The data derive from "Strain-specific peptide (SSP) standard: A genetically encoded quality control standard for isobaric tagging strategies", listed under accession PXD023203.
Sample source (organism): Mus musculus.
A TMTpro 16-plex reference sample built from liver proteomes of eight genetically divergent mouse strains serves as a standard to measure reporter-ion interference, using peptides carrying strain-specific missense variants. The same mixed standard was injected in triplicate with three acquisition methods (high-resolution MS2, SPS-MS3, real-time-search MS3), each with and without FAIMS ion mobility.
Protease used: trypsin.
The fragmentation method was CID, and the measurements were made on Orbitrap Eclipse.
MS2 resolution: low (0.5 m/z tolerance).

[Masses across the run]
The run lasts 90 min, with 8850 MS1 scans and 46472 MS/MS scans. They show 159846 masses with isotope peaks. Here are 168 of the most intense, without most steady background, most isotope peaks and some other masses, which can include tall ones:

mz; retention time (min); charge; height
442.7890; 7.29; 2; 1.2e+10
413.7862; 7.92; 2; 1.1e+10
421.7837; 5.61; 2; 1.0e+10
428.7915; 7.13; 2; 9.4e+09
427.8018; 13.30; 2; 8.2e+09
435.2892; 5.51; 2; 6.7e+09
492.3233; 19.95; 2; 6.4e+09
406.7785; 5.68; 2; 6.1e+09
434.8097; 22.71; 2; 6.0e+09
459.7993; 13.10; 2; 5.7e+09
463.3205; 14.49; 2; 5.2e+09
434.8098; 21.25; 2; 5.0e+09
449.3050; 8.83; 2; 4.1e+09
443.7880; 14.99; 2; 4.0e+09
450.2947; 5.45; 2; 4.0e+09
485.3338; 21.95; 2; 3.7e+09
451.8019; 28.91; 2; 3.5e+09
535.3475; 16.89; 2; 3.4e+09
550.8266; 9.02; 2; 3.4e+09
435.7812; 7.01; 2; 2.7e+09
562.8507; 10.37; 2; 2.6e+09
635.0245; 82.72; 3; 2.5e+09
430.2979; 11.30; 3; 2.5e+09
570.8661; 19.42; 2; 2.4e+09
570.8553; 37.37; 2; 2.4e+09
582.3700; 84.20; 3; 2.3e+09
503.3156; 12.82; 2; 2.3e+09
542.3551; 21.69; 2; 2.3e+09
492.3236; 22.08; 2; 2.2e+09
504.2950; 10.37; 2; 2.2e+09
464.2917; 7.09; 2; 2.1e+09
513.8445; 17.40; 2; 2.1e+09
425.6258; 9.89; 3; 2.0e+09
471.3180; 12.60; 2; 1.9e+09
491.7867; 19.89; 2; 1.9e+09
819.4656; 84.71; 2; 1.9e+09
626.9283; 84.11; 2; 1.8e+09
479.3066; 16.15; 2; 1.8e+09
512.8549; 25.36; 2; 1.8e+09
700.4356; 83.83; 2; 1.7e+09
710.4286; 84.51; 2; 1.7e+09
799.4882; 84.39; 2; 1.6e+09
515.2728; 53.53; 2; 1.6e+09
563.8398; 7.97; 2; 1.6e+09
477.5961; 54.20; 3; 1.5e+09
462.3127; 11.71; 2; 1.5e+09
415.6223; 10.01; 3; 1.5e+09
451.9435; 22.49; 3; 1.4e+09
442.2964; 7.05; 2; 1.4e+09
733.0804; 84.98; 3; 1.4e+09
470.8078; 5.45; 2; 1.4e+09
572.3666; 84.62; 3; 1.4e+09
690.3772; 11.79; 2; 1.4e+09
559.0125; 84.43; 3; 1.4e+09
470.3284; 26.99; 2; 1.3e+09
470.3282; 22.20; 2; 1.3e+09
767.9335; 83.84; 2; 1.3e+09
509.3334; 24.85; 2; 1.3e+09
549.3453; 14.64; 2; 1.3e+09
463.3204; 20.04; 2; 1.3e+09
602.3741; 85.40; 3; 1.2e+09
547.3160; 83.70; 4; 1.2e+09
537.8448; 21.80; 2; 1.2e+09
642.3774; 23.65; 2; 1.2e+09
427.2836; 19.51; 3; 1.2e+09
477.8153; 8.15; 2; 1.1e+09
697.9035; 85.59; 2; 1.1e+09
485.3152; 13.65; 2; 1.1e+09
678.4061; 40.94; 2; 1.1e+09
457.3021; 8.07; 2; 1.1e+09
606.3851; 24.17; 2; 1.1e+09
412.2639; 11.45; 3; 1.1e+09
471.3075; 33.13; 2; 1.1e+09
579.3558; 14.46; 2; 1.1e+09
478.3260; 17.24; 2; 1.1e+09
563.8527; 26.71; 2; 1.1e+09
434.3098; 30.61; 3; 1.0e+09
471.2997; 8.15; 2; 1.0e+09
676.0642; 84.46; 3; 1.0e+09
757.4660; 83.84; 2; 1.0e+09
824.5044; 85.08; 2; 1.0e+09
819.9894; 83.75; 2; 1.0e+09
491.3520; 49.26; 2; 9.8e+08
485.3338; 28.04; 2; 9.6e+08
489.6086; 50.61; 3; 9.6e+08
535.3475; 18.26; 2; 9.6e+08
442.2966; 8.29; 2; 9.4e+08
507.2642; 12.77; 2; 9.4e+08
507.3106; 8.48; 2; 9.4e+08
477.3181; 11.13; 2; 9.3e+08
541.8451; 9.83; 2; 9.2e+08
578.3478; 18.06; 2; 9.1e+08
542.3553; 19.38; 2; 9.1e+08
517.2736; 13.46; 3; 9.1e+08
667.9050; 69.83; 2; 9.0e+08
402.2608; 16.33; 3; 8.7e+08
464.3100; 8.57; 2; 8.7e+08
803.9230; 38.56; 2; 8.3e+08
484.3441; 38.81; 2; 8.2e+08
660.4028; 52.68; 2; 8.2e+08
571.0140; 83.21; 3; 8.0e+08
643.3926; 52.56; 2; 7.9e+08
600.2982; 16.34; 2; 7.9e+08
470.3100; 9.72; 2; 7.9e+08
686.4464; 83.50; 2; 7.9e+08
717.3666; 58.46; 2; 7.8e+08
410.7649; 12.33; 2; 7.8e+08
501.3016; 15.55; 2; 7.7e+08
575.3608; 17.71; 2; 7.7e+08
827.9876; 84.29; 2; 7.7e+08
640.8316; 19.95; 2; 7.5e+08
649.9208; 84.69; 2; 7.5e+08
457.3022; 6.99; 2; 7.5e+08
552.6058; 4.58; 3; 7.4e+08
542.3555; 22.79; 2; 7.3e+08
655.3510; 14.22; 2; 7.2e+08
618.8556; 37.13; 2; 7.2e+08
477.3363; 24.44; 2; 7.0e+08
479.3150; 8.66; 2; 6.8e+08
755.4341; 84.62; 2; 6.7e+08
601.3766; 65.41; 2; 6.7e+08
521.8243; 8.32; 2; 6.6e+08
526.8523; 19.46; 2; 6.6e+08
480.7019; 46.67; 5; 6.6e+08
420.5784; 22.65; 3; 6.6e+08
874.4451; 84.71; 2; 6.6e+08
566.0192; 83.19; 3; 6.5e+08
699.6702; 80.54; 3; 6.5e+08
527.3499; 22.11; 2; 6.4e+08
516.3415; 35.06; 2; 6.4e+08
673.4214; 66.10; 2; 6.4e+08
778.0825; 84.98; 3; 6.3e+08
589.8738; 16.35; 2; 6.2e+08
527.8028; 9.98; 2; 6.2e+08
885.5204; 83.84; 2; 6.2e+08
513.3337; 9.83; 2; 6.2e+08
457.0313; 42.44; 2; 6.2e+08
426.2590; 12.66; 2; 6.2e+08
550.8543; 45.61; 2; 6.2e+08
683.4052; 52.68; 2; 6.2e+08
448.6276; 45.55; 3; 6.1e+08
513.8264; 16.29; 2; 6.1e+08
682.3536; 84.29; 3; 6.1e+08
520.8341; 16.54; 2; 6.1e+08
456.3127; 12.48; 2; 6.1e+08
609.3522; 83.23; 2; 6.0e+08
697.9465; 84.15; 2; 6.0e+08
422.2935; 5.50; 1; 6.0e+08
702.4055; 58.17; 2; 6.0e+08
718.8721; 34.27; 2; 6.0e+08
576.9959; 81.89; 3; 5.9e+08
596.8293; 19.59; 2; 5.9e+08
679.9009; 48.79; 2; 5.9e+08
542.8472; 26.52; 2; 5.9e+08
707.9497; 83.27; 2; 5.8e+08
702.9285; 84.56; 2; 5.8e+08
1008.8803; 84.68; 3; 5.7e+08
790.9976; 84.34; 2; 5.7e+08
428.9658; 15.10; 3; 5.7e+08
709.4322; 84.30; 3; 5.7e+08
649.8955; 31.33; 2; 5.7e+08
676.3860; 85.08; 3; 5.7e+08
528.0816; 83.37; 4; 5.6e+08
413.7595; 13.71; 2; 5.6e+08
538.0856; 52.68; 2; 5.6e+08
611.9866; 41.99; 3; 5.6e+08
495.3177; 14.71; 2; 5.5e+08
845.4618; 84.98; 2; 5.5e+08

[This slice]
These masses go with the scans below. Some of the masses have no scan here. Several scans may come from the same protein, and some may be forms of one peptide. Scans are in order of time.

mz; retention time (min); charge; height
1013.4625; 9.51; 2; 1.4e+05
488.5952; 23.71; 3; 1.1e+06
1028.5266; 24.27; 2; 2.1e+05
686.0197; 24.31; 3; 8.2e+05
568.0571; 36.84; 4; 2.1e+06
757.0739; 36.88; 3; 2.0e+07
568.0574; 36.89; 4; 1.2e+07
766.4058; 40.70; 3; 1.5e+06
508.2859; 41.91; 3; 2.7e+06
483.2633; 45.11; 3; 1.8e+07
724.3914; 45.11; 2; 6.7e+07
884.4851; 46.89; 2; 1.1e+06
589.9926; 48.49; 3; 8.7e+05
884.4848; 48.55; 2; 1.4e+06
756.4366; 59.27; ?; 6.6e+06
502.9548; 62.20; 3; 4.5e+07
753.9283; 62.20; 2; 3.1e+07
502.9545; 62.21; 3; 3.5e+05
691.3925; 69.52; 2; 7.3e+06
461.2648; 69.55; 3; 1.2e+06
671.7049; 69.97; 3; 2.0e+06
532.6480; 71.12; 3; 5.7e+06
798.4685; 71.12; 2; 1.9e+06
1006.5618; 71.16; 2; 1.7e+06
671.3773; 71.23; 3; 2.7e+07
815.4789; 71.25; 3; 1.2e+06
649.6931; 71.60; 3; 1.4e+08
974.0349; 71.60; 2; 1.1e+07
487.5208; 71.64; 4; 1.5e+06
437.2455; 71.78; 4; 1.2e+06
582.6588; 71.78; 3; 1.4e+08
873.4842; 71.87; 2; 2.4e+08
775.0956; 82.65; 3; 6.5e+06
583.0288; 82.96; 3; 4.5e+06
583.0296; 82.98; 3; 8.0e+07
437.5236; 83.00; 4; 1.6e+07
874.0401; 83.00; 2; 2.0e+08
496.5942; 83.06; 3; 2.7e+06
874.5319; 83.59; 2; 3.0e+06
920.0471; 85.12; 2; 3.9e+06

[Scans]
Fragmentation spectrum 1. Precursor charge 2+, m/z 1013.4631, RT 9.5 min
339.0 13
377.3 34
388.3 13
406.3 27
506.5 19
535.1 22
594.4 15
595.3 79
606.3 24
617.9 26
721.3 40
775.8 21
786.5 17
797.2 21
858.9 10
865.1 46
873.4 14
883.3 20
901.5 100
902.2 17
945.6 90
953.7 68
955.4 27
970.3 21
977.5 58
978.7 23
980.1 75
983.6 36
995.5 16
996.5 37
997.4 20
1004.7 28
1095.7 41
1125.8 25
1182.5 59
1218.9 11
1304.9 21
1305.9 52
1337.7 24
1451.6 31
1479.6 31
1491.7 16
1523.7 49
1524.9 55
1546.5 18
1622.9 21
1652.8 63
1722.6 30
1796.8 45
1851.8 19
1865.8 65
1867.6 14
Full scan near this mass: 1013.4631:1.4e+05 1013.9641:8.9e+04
Fragment matches: 901.5 y8, 1491.7 y14, 406.3 b1, 535.1 b2, 606.3 b3, 721.3 b4, 996.5 b7, 1182.5 b9, 1523.7 b12, 1652.8 b13, 1851.8 b15, 883.3 y8-H2O, 1004.7 parent-H2O²⁺, 997.4 b7+i
Best hit: [+304.2071]-TEADSTSEGPEDEAQR
Probability correct: 99%

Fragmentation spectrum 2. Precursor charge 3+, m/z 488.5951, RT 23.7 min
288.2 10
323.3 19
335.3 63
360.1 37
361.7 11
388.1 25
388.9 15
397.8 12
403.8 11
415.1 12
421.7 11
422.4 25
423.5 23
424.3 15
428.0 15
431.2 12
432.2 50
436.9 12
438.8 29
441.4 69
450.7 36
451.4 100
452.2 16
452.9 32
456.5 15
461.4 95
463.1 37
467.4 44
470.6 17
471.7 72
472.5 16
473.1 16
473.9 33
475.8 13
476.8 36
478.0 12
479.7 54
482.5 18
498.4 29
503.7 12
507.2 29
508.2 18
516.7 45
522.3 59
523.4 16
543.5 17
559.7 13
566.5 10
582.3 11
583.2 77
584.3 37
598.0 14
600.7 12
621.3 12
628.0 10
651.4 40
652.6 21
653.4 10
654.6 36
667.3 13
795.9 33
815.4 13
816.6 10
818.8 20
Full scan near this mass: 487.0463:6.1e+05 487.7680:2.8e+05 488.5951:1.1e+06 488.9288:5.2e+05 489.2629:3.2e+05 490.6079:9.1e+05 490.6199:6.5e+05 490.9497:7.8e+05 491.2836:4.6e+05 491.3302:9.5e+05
Fragment matches: 451.4 y1, 522.3 y2, 441.4 y5²⁺, 583.2 b2, 471.7 b5²⁺, 507.2 b6²⁺, 651.4 y3-H2O, 523.4 y2+i, 584.3 b2+i
Best hit: [+304.2071]-DYPDM[+15.9949]AK[+304.2071]
Probability correct: 95%

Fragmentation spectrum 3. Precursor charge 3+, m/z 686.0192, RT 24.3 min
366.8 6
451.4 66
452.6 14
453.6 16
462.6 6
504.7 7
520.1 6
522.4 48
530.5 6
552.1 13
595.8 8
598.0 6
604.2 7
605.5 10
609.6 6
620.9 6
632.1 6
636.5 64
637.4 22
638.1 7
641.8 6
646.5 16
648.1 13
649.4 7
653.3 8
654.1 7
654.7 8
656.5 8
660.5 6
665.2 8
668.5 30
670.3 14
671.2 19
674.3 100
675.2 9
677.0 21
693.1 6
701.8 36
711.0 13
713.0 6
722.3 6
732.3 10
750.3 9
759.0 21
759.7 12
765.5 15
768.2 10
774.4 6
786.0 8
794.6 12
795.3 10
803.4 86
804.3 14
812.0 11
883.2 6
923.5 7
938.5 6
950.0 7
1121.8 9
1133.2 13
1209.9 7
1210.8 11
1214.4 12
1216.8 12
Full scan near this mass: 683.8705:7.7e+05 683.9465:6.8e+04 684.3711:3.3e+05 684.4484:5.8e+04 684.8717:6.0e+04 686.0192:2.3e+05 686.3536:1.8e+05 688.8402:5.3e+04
Fragment matches: 451.4 y1, 522.4 y2, 636.5 y3, 765.5 y4, 923.5 y6, 605.5 y9²⁺, 812.0 y13²⁺, 595.8 b9²⁺, 646.5 b10²⁺, 711.0 b11²⁺, 768.2 b12²⁺, 803.4 b13²⁺, 774.4 y12-H2O²⁺, 701.8 b11-H2O²⁺, 759.0 b12-H2O²⁺, 794.6 b13-H2O²⁺, 452.6 y1+i, 637.4 y3+i
Best hit: [+304.2071]-EGLQDNGDGTENAK[+304.2071]
Probability correct: 99%

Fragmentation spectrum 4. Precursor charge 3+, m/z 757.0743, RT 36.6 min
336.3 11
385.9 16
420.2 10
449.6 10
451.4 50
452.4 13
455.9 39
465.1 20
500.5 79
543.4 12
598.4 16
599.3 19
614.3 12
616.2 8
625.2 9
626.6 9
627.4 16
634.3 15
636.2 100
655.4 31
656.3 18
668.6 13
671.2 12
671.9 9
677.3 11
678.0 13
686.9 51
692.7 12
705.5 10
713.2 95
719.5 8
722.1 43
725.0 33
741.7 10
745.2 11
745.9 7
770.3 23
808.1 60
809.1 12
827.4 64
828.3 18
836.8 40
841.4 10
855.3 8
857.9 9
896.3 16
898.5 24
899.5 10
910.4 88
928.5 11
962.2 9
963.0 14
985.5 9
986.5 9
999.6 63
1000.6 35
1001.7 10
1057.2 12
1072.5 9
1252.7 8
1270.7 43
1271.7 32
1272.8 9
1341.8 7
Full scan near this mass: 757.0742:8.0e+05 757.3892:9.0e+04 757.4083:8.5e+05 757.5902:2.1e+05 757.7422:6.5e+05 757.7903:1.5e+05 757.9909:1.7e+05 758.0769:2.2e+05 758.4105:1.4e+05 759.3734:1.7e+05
Fragment matches: 451.4 y1, 598.4 y2, 655.4 y3, 827.4 y5, 898.5 y6, 985.5 y7, 1072.5 y8, 1270.7 y10, 636.2 y10²⁺, 1341.8 y11, 543.4 b2, 336.3 b3²⁺, 928.5 b6, 999.6 b7, 500.5 b7²⁺, 599.3 b9²⁺, 722.1 b12²⁺, 808.1 b14²⁺, 836.8 b15²⁺, 910.4 b16²⁺, 677.3 b11-H2O²⁺, 713.2 b12-H2O²⁺, 385.9 b4²⁺ or y4²⁺, 671.2 b3 or y11²⁺, 770.3 y4 or b4, 452.4 y1+i, 828.3 y5+i, 899.5 y6+i, 1000.6 b7+i, 1271.7 y10+i
Best hit: [+304.2071]-THQVSAAPTSSAGDGFK[+304.2071]
Probability correct: 99%

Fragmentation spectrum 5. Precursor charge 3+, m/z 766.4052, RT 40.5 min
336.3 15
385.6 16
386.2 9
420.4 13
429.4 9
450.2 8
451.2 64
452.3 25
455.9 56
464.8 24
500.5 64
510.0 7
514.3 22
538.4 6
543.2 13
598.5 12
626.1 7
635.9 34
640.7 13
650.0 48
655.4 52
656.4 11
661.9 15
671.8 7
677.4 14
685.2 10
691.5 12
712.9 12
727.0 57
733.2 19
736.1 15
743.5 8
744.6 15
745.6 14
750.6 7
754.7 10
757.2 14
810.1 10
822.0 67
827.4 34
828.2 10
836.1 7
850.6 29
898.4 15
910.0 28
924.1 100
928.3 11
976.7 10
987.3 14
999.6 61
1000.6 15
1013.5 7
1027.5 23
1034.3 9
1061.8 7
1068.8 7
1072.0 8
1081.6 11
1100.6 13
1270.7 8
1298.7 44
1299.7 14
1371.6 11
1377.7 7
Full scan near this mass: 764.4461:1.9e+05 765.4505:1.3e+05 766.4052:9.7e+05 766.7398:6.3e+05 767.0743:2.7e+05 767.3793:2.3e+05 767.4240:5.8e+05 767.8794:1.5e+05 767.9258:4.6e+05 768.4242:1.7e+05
Relative to scan 4, this peptide measures about 27.99 Da heavier. Shared peaks include scan 4's b6, b7, b7²⁺, y1, y2, y3, y5 and y6. Moved by the same mass, divided by the ion's charge: that scan's b12²⁺ to 736.1, b14²⁺ to 822.0, b15²⁺ to 850.6, b16²⁺ to 924.1, y7 to 1013.5.
Fragment matches: 451.2 y1, 598.5 y2, 655.4 y3, 827.4 y5, 898.4 y6, 450.2 y6²⁺, 1013.5 y7, 1100.6 y8, 1298.7 y10, 650.0 y10²⁺, 685.2 y11²⁺, 543.2 b2, 336.3 b3²⁺, 429.4 b5²⁺, 928.3 b6, 464.8 b6²⁺, 999.6 b7, 500.5 b7²⁺, 736.1 b12²⁺, 822.0 b14²⁺, 850.6 b15²⁺, 924.1 b16²⁺, 691.5 b11-H2O²⁺, 727.0 b12-H2O²⁺, 385.6 b4²⁺ or y4²⁺, 452.3 y1+i, 656.4 y3+i, 828.2 y5+i, 1000.6 b7+i, 1299.7 y10+i
Best hit: [+304.2071]-THQVSAAPTSS[+27.9949]AGDGFK[+304.2071]
Probability correct: 65%
Alternative assignments: [+304.2071]-THQVSAAPTS[+27.9949]SAGDGFK[+304.2071] - 20%

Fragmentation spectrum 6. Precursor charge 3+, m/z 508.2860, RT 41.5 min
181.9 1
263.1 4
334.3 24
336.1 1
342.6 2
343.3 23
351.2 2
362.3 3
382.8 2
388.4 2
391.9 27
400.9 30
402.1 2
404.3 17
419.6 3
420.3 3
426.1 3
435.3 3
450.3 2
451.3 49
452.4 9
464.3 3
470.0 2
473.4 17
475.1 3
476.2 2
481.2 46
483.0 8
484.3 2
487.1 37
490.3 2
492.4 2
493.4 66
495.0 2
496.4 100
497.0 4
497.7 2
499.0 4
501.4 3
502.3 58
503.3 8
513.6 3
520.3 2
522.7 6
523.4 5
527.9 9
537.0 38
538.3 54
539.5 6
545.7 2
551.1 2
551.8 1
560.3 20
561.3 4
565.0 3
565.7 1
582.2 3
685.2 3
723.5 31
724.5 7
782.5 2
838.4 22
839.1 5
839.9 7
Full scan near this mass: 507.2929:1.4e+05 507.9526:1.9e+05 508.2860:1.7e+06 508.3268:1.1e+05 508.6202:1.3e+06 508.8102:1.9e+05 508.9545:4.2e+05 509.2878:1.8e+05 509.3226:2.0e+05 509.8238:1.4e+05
Fragment matches: 451.3 y1, 538.3 y2, 343.3 y3²⁺, 400.9 y4²⁺, 404.3 b1, 723.5 b4, 362.3 b4²⁺, 838.4 b5, 493.4 b6²⁺, 537.0 b7²⁺, 520.3 y2-H2O, 391.9 y4-H2O²⁺, 473.4 y5-H2O²⁺, 527.9 b7-H2O²⁺, 560.3 y7²⁺ or b3, 502.3 parent-H2O³⁺, 452.4 y1+i, 539.5 y2+i, 724.5 b4+i
Best hit: [+304.2071]-VVGYDM[+15.9949]SK[+304.2071]
Probability correct: 99%

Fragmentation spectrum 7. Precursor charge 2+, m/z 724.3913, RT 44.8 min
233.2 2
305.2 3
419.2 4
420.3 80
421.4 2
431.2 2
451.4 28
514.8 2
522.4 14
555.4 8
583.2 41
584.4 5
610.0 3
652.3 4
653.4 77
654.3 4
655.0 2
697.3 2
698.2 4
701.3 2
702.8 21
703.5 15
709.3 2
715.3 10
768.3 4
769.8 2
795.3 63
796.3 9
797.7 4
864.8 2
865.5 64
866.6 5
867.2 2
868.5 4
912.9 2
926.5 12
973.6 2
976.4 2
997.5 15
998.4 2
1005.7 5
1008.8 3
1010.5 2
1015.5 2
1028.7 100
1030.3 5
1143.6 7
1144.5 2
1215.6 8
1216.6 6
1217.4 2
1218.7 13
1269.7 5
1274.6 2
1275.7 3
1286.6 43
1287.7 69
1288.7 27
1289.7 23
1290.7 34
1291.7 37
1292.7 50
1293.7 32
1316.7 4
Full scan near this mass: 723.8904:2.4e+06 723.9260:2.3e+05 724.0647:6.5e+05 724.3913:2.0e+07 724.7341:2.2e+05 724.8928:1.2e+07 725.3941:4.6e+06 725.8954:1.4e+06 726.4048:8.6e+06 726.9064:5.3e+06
Relative to scan 2, the neutral mass is about 16.00 Da lighter. Shared peaks include that scan's b2, y1 and y2.
Fragment matches: 451.4 y1, 522.4 y2, 653.4 y3, 768.3 y4, 865.5 y5, 1028.7 y6, 420.3 b1, 583.2 b2, 795.3 b4, 926.5 b5, 997.5 b6, 1010.5 y6-H2O, 555.4 a2, 652.3 a3, 715.3 parent-H2O²⁺, 421.4 b1+i, 584.4 b2+i, 654.3 y3+i, 796.3 b4+i, 866.6 y5+i, 998.4 b6+i
Best hit: [+304.2071]-DYPDMAK[+304.2071]
Probability correct: 99%

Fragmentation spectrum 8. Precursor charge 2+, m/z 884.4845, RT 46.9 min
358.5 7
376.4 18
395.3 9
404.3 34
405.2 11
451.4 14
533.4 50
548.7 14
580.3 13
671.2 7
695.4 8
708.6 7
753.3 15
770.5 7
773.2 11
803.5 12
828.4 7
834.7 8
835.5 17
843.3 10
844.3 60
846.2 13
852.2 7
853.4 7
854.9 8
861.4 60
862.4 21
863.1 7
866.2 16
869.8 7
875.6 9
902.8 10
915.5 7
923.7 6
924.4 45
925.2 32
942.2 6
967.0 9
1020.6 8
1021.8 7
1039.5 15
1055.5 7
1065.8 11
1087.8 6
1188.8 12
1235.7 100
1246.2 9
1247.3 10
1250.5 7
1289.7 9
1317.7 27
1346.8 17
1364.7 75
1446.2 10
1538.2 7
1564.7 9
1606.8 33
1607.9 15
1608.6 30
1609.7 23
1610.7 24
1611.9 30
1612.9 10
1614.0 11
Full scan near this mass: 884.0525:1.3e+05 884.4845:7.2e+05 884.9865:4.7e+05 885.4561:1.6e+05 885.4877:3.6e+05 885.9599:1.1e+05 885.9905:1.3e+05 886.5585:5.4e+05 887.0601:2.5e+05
Fragment matches: 451.4 y1, 580.3 y2, 853.4 y5, 924.4 y6, 1039.5 y7, 1235.7 y9, 1364.7 y10, 404.3 b1, 533.4 b2, 844.3 b5, 915.5 b6, 1087.8 b8, 1188.8 b9, 1317.7 b10, 835.5 y5-H2O, 1346.8 y10-H2O, 376.4 a1, 1289.7 a10, 875.6 parent-H2O²⁺, 405.2 b1+i, 925.2 y6+i
Best hit: [+304.2071]-VEPVDAS[+27.9949]GTEK[+304.2071]
Probability correct: 70%
Alternative assignments: [+304.2071]-VEPVDASGT[+27.9949]EK[+304.2071] - 20%

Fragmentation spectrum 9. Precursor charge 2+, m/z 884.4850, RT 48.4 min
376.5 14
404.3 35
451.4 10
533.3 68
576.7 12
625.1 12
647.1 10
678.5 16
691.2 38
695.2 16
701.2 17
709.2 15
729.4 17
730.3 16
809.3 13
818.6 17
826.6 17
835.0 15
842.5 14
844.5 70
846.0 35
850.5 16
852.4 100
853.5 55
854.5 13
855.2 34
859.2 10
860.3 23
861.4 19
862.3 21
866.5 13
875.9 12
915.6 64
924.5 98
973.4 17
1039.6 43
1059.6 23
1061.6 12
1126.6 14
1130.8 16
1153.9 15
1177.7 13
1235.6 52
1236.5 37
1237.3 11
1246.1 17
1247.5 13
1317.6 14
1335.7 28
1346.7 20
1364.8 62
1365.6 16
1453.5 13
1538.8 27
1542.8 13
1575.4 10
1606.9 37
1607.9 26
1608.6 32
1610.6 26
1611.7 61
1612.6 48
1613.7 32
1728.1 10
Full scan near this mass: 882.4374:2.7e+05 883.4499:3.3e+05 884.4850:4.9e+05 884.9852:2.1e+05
Fragment matches: 451.4 y1, 853.5 y5, 924.5 y6, 1039.6 y7, 1235.6 y9, 1364.8 y10, 404.3 b1, 533.3 b2, 729.4 b4, 844.5 b5, 915.6 b6, 1059.6 b8, 1317.6 b10, 1346.7 y10-H2O, 854.5 y5+i, 1236.5 y9+i
Best hit: [+304.2071]-VEPVDASGT[+27.9949]EK[+304.2071]
Probability correct: 85%

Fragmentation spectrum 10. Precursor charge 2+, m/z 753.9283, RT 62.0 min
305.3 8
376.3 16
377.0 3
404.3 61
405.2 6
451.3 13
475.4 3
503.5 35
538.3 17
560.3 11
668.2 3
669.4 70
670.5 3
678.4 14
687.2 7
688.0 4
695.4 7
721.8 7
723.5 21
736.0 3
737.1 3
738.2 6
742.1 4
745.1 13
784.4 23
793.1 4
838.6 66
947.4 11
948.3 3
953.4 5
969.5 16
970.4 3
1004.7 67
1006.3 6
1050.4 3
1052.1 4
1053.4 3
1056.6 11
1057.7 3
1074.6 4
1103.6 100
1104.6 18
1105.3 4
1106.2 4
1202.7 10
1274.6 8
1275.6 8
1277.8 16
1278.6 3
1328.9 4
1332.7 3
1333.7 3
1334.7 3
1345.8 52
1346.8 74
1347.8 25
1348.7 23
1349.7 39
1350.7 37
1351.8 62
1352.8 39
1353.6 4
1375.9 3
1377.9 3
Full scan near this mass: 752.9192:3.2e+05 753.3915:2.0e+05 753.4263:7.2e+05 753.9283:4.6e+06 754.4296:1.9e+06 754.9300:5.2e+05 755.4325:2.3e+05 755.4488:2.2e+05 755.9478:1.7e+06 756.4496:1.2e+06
Relative to scan 6, the neutral mass is about 15.99 Da lighter. Recurring here: scan 6's b1, b4, b5, y1 and y2.
Fragment matches: 451.3 y1, 538.3 y2, 669.4 y3, 784.4 y4, 947.4 y5, 1004.7 y6, 1103.6 y7, 404.3 b1, 503.5 b2, 560.3 b3, 723.5 b4, 838.6 b5, 969.5 b6, 1056.6 b7, 376.3 a1, 475.4 a2, 745.1 parent-H2O²⁺, 405.2 b1+i, 670.5 y3+i, 948.3 y5+i, 970.4 b6+i, 1057.7 b7+i, 1104.6 y7+i
Best hit: [+304.2071]-VVGYDMSK[+304.2071]
Probability correct: 99%

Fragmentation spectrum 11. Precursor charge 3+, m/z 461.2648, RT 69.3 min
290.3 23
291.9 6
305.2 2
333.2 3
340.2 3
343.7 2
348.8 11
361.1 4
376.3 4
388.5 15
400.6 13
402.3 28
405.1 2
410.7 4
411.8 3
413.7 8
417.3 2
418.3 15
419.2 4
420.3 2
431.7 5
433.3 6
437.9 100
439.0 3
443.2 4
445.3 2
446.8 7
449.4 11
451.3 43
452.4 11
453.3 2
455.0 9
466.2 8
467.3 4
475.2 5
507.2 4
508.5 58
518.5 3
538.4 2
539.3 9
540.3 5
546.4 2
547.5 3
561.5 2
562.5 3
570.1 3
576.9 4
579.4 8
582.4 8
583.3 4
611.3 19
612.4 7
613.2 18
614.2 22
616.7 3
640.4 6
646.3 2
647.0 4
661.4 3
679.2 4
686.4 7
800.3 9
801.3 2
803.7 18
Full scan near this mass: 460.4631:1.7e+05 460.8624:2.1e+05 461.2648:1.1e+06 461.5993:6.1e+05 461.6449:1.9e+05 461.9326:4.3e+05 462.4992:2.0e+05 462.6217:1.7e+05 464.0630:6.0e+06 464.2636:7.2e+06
Fragment matches: 451.3 y1, 508.5 y2, 579.4 y3, 290.3 y3²⁺, 400.6 y5²⁺, 640.4 b3, 402.3 b4²⁺, 437.9 b5²⁺, 466.2 b6²⁺, 452.4 y1+i
Best hit: [+304.2071]-MFGYAGK[+304.2071]
Probability correct: 95%

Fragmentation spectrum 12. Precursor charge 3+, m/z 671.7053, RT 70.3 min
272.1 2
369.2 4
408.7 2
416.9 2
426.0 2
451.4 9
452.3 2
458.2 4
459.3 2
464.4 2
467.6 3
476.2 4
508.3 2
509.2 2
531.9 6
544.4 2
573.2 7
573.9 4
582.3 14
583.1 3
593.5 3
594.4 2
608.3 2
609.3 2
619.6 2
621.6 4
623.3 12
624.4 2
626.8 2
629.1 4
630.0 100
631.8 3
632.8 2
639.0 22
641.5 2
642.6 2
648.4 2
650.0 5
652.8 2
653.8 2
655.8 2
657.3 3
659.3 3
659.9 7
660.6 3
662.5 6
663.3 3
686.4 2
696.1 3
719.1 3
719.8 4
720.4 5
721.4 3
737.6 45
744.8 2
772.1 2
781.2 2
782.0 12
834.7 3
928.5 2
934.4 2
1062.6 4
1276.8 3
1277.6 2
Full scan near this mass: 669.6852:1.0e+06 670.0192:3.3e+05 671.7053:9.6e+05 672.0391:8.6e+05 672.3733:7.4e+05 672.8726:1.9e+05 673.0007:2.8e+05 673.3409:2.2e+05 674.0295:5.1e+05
Fragment matches: 451.4 y1, 623.3 y3, 737.6 y4, 369.2 y4²⁺, 662.5 b3, 834.7 b5, 1062.6 b7, 582.3 b8²⁺, 1276.8 b9, 639.0 b9²⁺, 696.1 b10²⁺, 782.0 b12²⁺, 720.4 y4-NH3, 630.0 b9-H2O²⁺, 452.3 y1+i, 624.4 y3+i, 663.3 b3+i
Best hit: [+304.2071]-DEIATVETINN[+0.9840]GK[+304.2071]
Probability correct: 95%

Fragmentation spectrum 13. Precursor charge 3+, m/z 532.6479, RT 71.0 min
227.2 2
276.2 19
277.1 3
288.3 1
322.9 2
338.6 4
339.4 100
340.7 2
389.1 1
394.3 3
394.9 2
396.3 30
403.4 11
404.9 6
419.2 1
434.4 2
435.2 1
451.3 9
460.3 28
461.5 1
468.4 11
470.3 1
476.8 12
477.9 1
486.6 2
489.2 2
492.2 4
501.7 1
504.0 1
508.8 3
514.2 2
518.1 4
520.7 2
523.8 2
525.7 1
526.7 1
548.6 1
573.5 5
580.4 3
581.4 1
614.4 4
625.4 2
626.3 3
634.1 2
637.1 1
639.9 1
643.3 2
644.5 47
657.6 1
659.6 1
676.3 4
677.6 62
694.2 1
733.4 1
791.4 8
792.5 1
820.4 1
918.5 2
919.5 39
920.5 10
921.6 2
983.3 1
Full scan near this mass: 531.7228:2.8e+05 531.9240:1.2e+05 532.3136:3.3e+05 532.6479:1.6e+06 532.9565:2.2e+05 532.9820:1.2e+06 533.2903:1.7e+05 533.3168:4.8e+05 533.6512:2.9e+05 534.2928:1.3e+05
Fragment matches: 451.3 y1, 580.4 y2, 677.6 y3, 339.4 y3²⁺, 403.4 y4²⁺, 476.8 y5²⁺, 644.5 b3, 791.4 b4, 396.3 b4²⁺, 919.5 b5, 460.3 b5²⁺, 508.8 b6²⁺, 394.3 y4-H2O²⁺, 581.4 y2+i, 792.5 b4+i, 920.5 b5+i
Best hit: [+304.2071]-EPIFQPEK[+304.2071]
Probability correct: 99%

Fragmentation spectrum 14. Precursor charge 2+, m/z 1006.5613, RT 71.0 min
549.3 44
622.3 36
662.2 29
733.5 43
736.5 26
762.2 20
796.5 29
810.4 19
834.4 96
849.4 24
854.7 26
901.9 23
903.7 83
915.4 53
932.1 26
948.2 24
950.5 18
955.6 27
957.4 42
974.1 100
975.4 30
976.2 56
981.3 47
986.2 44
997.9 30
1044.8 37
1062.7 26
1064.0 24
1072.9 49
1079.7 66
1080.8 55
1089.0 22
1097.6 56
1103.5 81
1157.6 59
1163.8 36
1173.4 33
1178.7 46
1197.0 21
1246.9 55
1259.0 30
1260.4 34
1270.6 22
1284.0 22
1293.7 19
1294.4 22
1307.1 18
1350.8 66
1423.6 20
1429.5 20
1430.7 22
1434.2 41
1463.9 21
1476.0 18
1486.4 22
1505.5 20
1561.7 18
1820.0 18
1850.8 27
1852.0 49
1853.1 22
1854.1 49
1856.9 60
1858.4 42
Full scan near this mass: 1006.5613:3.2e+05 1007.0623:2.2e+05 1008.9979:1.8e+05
Fragment matches: 622.3 y3, 736.5 y4, 950.5 y6, 1079.7 y7, 1178.7 y8, 1350.8 y10, 1463.9 y11, 549.3 b2, 733.5 b4, 834.4 b5, 1062.7 b7, 1163.8 b8, 1561.7 b12, 997.9 parent-H2O²⁺, 1080.8 y7+i
Best hit: [+304.2071]-DEIATVETINNGK[+304.2071]
Probability correct: 99%

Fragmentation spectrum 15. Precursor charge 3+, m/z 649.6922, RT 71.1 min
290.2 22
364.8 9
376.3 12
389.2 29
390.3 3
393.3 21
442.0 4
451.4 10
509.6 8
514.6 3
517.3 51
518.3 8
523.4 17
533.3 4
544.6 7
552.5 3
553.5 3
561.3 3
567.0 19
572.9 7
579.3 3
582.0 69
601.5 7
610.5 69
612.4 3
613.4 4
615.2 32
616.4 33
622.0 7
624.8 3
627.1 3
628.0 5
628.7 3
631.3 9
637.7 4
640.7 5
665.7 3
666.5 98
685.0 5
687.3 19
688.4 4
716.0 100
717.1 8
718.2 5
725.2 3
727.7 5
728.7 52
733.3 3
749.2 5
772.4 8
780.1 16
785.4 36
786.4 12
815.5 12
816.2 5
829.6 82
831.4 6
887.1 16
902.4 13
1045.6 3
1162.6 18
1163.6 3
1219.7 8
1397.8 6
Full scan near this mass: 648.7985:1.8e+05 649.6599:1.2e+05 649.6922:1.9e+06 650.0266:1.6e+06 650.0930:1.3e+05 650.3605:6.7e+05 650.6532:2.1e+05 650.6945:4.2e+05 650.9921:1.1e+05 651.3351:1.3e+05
Fragment matches: 290.2 y2, 389.2 y3, 517.3 y4, 616.4 y5, 687.3 y6, 815.5 y7, 902.4 y8, 533.3 y9²⁺, 1162.6 y10, 582.0 y10²⁺, 1219.7 y11, 610.5 y11²⁺, 376.3 b1, 615.2 b4, 364.8 b5²⁺, 785.4 b6, 393.3 b6²⁺, 1045.6 b8, 523.4 b8²⁺, 567.0 b9²⁺, 631.3 b10²⁺, 666.5 b11²⁺, 716.0 b12²⁺, 780.1 b13²⁺, 829.6 b14²⁺, 887.1 b15²⁺, 572.9 y10-H2O²⁺, 601.5 y11-H2O²⁺, 622.0 b10-H2O²⁺, 390.3 y3+i, 518.3 y4+i, 688.4 y6+i, 1163.6 y10+i
Best hit: [+304.2071]-APAAIGPYSQAVQVDR
Probability correct: 99%

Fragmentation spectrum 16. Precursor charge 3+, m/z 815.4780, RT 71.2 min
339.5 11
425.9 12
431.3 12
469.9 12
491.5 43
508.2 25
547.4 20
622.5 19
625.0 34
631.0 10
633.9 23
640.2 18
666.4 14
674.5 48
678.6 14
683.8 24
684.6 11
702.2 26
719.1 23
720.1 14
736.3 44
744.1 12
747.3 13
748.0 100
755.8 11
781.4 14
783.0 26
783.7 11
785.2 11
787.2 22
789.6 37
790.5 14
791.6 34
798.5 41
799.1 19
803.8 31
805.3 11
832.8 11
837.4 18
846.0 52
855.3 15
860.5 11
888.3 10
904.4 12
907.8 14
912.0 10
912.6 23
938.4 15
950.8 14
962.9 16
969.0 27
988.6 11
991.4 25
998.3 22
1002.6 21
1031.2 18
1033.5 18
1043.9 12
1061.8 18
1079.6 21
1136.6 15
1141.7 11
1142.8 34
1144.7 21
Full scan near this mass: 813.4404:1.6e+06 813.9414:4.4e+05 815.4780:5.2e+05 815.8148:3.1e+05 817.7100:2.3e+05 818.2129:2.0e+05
Compared with scan 14, the neutral mass is about 432.30 Da heavier. Shared peaks include scan 14's y3, y4 and y7.
Fragment matches: 508.2 y2, 622.5 y3, 736.3 y4, 1079.6 y7, 640.2 y9²⁺, 491.5 b3²⁺, 633.9 b6²⁺, 748.0 b8²⁺, 798.5 b9²⁺, 855.3 b10²⁺, 912.0 b11²⁺, 969.0 b12²⁺, 674.5 b7-H2O²⁺, 789.6 b9-H2O²⁺
Best hit: [+304.2071]-K[+304.2071]DEIATVETINNGK[+304.2071]
Probability correct: 99%

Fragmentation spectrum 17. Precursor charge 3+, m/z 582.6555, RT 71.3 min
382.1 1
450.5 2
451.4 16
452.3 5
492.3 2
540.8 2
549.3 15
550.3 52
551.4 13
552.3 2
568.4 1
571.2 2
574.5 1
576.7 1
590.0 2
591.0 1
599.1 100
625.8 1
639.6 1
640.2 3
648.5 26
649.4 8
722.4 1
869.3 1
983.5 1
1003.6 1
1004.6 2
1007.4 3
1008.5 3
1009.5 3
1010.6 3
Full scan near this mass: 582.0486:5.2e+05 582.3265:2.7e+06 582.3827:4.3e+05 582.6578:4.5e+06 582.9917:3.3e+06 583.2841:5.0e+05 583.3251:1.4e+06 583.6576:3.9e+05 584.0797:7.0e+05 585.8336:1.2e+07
Fragment matches: 451.4 y1, 550.3 y2, 722.4 b5, 492.3 b7²⁺, 549.3 b8²⁺, 599.1 b9²⁺, 648.5 b10²⁺, 452.3 y1+i, 551.4 y2+i
Best hit: [+304.2071]-AAGCDFNNVVK[+304.2071]
Probability correct: 99%

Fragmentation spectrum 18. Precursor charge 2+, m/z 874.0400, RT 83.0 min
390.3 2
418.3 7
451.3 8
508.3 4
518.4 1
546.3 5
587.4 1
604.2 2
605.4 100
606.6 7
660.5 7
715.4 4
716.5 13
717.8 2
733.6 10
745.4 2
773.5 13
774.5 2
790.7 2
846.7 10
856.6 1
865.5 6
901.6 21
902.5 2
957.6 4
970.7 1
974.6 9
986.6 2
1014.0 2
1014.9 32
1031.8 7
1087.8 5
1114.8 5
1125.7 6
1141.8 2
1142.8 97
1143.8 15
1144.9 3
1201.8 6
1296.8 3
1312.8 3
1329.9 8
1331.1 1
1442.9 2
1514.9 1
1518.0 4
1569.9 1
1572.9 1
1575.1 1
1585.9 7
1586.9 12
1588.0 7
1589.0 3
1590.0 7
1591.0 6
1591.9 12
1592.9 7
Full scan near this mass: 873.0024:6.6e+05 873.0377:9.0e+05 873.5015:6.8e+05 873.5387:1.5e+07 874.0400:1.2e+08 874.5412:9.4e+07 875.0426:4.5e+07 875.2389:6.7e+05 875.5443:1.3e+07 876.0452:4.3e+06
Fragment matches: 451.3 y1, 508.3 y2, 605.4 y3, 733.6 y4, 846.7 y5, 974.6 y6, 1087.8 y7, 1201.8 y8, 1329.9 y9, 418.3 b1, 546.3 b2, 660.5 b3, 773.5 b4, 901.6 b5, 1014.9 b6, 1142.8 b7, 1296.8 b9, 715.4 y4-H2O, 716.5 y4-NH3, 957.6 y6-NH3, 1312.8 y9-NH3, 1125.7 b7-NH3, 518.4 a2, 745.4 a4, 1114.8 a7, 606.6 y3+i, 774.5 b4+i, 902.5 b5+i, 1143.8 b7+i
Best hit: [+304.2071]-LQNLQLQPGK[+304.2071]
Probability correct: 99%

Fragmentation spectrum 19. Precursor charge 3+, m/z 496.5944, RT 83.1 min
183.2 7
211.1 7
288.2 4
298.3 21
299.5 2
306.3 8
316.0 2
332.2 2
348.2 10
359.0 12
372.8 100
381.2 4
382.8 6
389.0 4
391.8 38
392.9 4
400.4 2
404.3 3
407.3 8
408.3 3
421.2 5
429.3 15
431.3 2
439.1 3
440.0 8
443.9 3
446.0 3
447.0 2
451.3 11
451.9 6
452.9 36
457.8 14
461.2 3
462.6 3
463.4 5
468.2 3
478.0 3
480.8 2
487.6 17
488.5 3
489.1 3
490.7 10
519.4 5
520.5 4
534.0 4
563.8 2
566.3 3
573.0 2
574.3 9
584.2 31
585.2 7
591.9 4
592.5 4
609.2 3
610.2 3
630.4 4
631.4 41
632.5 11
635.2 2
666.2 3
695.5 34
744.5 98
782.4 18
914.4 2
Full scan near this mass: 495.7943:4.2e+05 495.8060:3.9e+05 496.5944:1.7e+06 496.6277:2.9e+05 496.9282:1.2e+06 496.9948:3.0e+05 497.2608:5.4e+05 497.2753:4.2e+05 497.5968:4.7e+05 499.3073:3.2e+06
Fragment matches: 306.3 y2, 421.2 y3, 584.2 y4, 429.3 y6²⁺, 914.4 y7, 457.8 y7²⁺, 404.3 b1, 461.2 b2, 574.3 b3, 631.4 b4, 744.5 b5, 452.9 b6²⁺, 566.3 y4-H2O, 372.8 y5²⁺ or b5²⁺, 490.7 parent-H2O³⁺, 585.2 y4+i, 632.5 b4+i
Best hit: [+304.2071]-VGLGIC[+57.0215]YDMR
Probability correct: 99%

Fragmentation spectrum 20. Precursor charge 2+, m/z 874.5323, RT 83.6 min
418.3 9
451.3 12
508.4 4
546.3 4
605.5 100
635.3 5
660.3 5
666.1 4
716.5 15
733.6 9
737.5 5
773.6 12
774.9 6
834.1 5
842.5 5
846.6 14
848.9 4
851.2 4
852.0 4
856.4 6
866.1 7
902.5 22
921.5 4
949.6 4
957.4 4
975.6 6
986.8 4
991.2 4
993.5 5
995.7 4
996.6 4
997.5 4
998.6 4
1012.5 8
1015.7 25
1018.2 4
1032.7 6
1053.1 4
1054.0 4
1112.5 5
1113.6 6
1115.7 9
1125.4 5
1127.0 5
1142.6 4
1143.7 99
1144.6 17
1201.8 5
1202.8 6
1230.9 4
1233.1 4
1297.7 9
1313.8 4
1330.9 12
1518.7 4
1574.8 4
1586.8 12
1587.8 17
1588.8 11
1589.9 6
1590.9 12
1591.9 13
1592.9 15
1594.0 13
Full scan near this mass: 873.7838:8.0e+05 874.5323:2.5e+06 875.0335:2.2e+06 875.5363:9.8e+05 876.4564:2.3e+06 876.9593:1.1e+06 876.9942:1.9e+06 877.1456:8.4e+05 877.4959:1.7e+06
Relative to scan 18, this peptide measures about 0.98 Da heavier. Shared peaks include scan 18's b2, b3, b4, y1, y2, y3, y4 and y5.
Fragment matches: 451.3 y1, 508.4 y2, 605.5 y3, 733.6 y4, 846.6 y5, 975.6 y6, 1202.8 y8, 1330.9 y9, 666.1 y9²⁺, 418.3 b1, 546.3 b2, 660.3 b3, 773.6 b4, 902.5 b5, 1015.7 b6, 1143.7 b7, 1297.7 b9, 716.5 y4-NH3, 1313.8 y9-NH3, 1115.7 a7, 1144.6 b7+i
Best hit: [+304.2071]-LQNLQ[+0.9840]LQPGK[+304.2071]
Probability correct: 98%

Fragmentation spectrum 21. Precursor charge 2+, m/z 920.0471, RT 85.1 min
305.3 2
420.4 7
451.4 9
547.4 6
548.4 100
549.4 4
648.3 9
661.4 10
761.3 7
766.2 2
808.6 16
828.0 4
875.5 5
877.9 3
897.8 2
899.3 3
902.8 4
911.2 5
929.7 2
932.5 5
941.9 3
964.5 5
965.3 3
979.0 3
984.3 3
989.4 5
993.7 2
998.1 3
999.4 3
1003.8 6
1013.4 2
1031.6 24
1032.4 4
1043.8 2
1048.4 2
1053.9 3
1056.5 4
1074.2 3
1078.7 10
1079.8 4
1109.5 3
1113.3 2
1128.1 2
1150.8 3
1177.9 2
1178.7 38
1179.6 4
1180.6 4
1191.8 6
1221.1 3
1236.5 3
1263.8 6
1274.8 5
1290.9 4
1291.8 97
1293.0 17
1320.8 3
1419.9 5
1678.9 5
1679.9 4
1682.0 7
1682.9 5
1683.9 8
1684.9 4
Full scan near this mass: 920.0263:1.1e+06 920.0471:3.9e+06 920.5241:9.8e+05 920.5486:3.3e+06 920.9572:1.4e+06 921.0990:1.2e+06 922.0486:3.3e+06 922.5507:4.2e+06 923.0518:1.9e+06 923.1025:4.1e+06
Fragment matches: 451.4 y1, 548.4 y2, 808.6 y4, 1078.7 y7, 1191.8 y8, 1320.8 y9, 1419.9 y10, 648.3 b3, 761.3 b4, 875.5 b5, 932.5 b6, 1031.6 b7, 1178.7 b8, 1291.8 b9, 1274.8 b9-NH3, 661.4 y3 or y9²⁺, 911.2 parent-H2O²⁺, 549.4 y2+i, 1032.4 b7+i, 1079.8 y7+i, 1179.6 b8+i, 1293.0 b9+i
Best hit: [+304.2071]-DVEINGVFIPK[+304.2071]
Probability correct: 99%

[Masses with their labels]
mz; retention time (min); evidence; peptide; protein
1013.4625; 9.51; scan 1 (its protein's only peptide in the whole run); [+304.2071]-TEADSTSEGPEDEAQR; Inf2 (rests on one peptide)
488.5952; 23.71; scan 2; [+304.2071]-DYPDM[+15.9949]AK[+304.2071]; Scp2
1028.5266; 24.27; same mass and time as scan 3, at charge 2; [+304.2071]-EGLQDNGDGTENAK[+304.2071]; Slco1a4 (or a close relative)
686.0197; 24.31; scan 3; [+304.2071]-EGLQDNGDGTENAK[+304.2071]; Slco1a4 (or a close relative)
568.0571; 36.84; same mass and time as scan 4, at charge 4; [+304.2071]-THQVSAAPTSSAGDGFK[+304.2071]; Scp2
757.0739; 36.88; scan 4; [+304.2071]-THQVSAAPTSSAGDGFK[+304.2071]; Scp2
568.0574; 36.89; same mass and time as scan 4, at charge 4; [+304.2071]-THQVSAAPTSSAGDGFK[+304.2071]; Scp2
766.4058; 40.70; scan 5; [+304.2071]-THQVSAAPTSS[+27.9949]AGDGFK[+304.2071] (site uncertain); Scp2
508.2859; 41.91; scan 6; [+304.2071]-VVGYDM[+15.9949]SK[+304.2071]; Scp2
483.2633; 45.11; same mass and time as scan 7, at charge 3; [+304.2071]-DYPDMAK[+304.2071]; Scp2
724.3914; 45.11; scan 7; [+304.2071]-DYPDMAK[+304.2071]; Scp2
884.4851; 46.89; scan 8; [+304.2071]-VEPVDAS[+27.9949]GTEK[+304.2071] (site uncertain); Aldh9a1
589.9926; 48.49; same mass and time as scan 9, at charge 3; [+304.2071]-VEPVDASGT[+27.9949]EK[+304.2071]; Aldh9a1
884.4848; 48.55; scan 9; [+304.2071]-VEPVDASGT[+27.9949]EK[+304.2071]; Aldh9a1
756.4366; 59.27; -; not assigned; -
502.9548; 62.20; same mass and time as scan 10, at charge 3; [+304.2071]-VVGYDMSK[+304.2071]; Scp2
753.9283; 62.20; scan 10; [+304.2071]-VVGYDMSK[+304.2071]; Scp2
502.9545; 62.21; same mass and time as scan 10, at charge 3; [+304.2071]-VVGYDMSK[+304.2071]; Scp2
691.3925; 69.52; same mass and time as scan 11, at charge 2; [+304.2071]-MFGYAGK[+304.2071]; Scp2
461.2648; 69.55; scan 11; [+304.2071]-MFGYAGK[+304.2071]; Scp2
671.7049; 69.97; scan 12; [+304.2071]-DEIATVETINN[+0.9840]GK[+304.2071]; Aldh9a1
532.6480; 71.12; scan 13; [+304.2071]-EPIFQPEK[+304.2071]; Cyp3a25
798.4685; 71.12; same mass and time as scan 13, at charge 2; [+304.2071]-EPIFQPEK[+304.2071]; Cyp3a25
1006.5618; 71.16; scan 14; [+304.2071]-DEIATVETINNGK[+304.2071]; Aldh9a1
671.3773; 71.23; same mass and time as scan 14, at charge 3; [+304.2071]-DEIATVETINNGK[+304.2071]; Aldh9a1
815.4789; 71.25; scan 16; [+304.2071]-K[+304.2071]DEIATVETINNGK[+304.2071]; Aldh9a1
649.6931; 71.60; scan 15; [+304.2071]-APAAIGPYSQAVQVDR; Rida
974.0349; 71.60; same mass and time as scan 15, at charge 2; [+304.2071]-APAAIGPYSQAVQVDR; Rida
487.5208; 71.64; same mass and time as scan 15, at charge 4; [+304.2071]-APAAIGPYSQAVQVDR; Rida
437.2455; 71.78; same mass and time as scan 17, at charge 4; [+304.2071]-AAGCDFNNVVK[+304.2071]; Rida
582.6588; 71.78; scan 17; [+304.2071]-AAGCDFNNVVK[+304.2071]; Rida
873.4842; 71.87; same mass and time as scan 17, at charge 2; [+304.2071]-AAGCDFNNVVK[+304.2071]; Rida
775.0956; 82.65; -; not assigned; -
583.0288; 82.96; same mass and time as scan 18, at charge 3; [+304.2071]-LQNLQLQPGK[+304.2071]; Scp2
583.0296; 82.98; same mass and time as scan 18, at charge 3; [+304.2071]-LQNLQLQPGK[+304.2071]; Scp2
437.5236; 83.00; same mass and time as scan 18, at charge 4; [+304.2071]-LQNLQLQPGK[+304.2071]; Scp2
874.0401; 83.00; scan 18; [+304.2071]-LQNLQLQPGK[+304.2071]; Scp2
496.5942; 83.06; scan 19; [+304.2071]-VGLGIC[+57.0215]YDMR; Nit2
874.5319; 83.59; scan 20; [+304.2071]-LQNLQ[+0.9840]LQPGK[+304.2071]; Scp2
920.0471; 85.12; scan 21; [+304.2071]-DVEINGVFIPK[+304.2071]; Cyp3a25

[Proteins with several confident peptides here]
- Scans 2, 4, 5, 6, 7, 10, 11, 18 and 20: 5 peptides of Sterol carrier protein 2 (Scp2, P32020). These scans cover residues 34-40, 162-168, 275-282, 416-432 and 535-544 of its 547 residues.
- Scans 8, 9, 12, 14 and 16: 3 peptides of 4-trimethylaminobutyraldehyde dehydrogenase (Aldh9a1, Q9JLJ2). These scans cover residues 20-30 and 88-101 of its 494 residues.
- Scans 13 and 21: 2 peptides of Cytochrome P450 3A25 (Cyp3a25, O09158). These scans cover residues 380-390 and 480-487 of its 503 residues.
- Scans 15 and 17: 2 peptides of 2-iminobutanoate/2-iminopropanoate deaminase (Rida, P52760). These scans cover residues 14-29 and 68-78 of its 135 residues.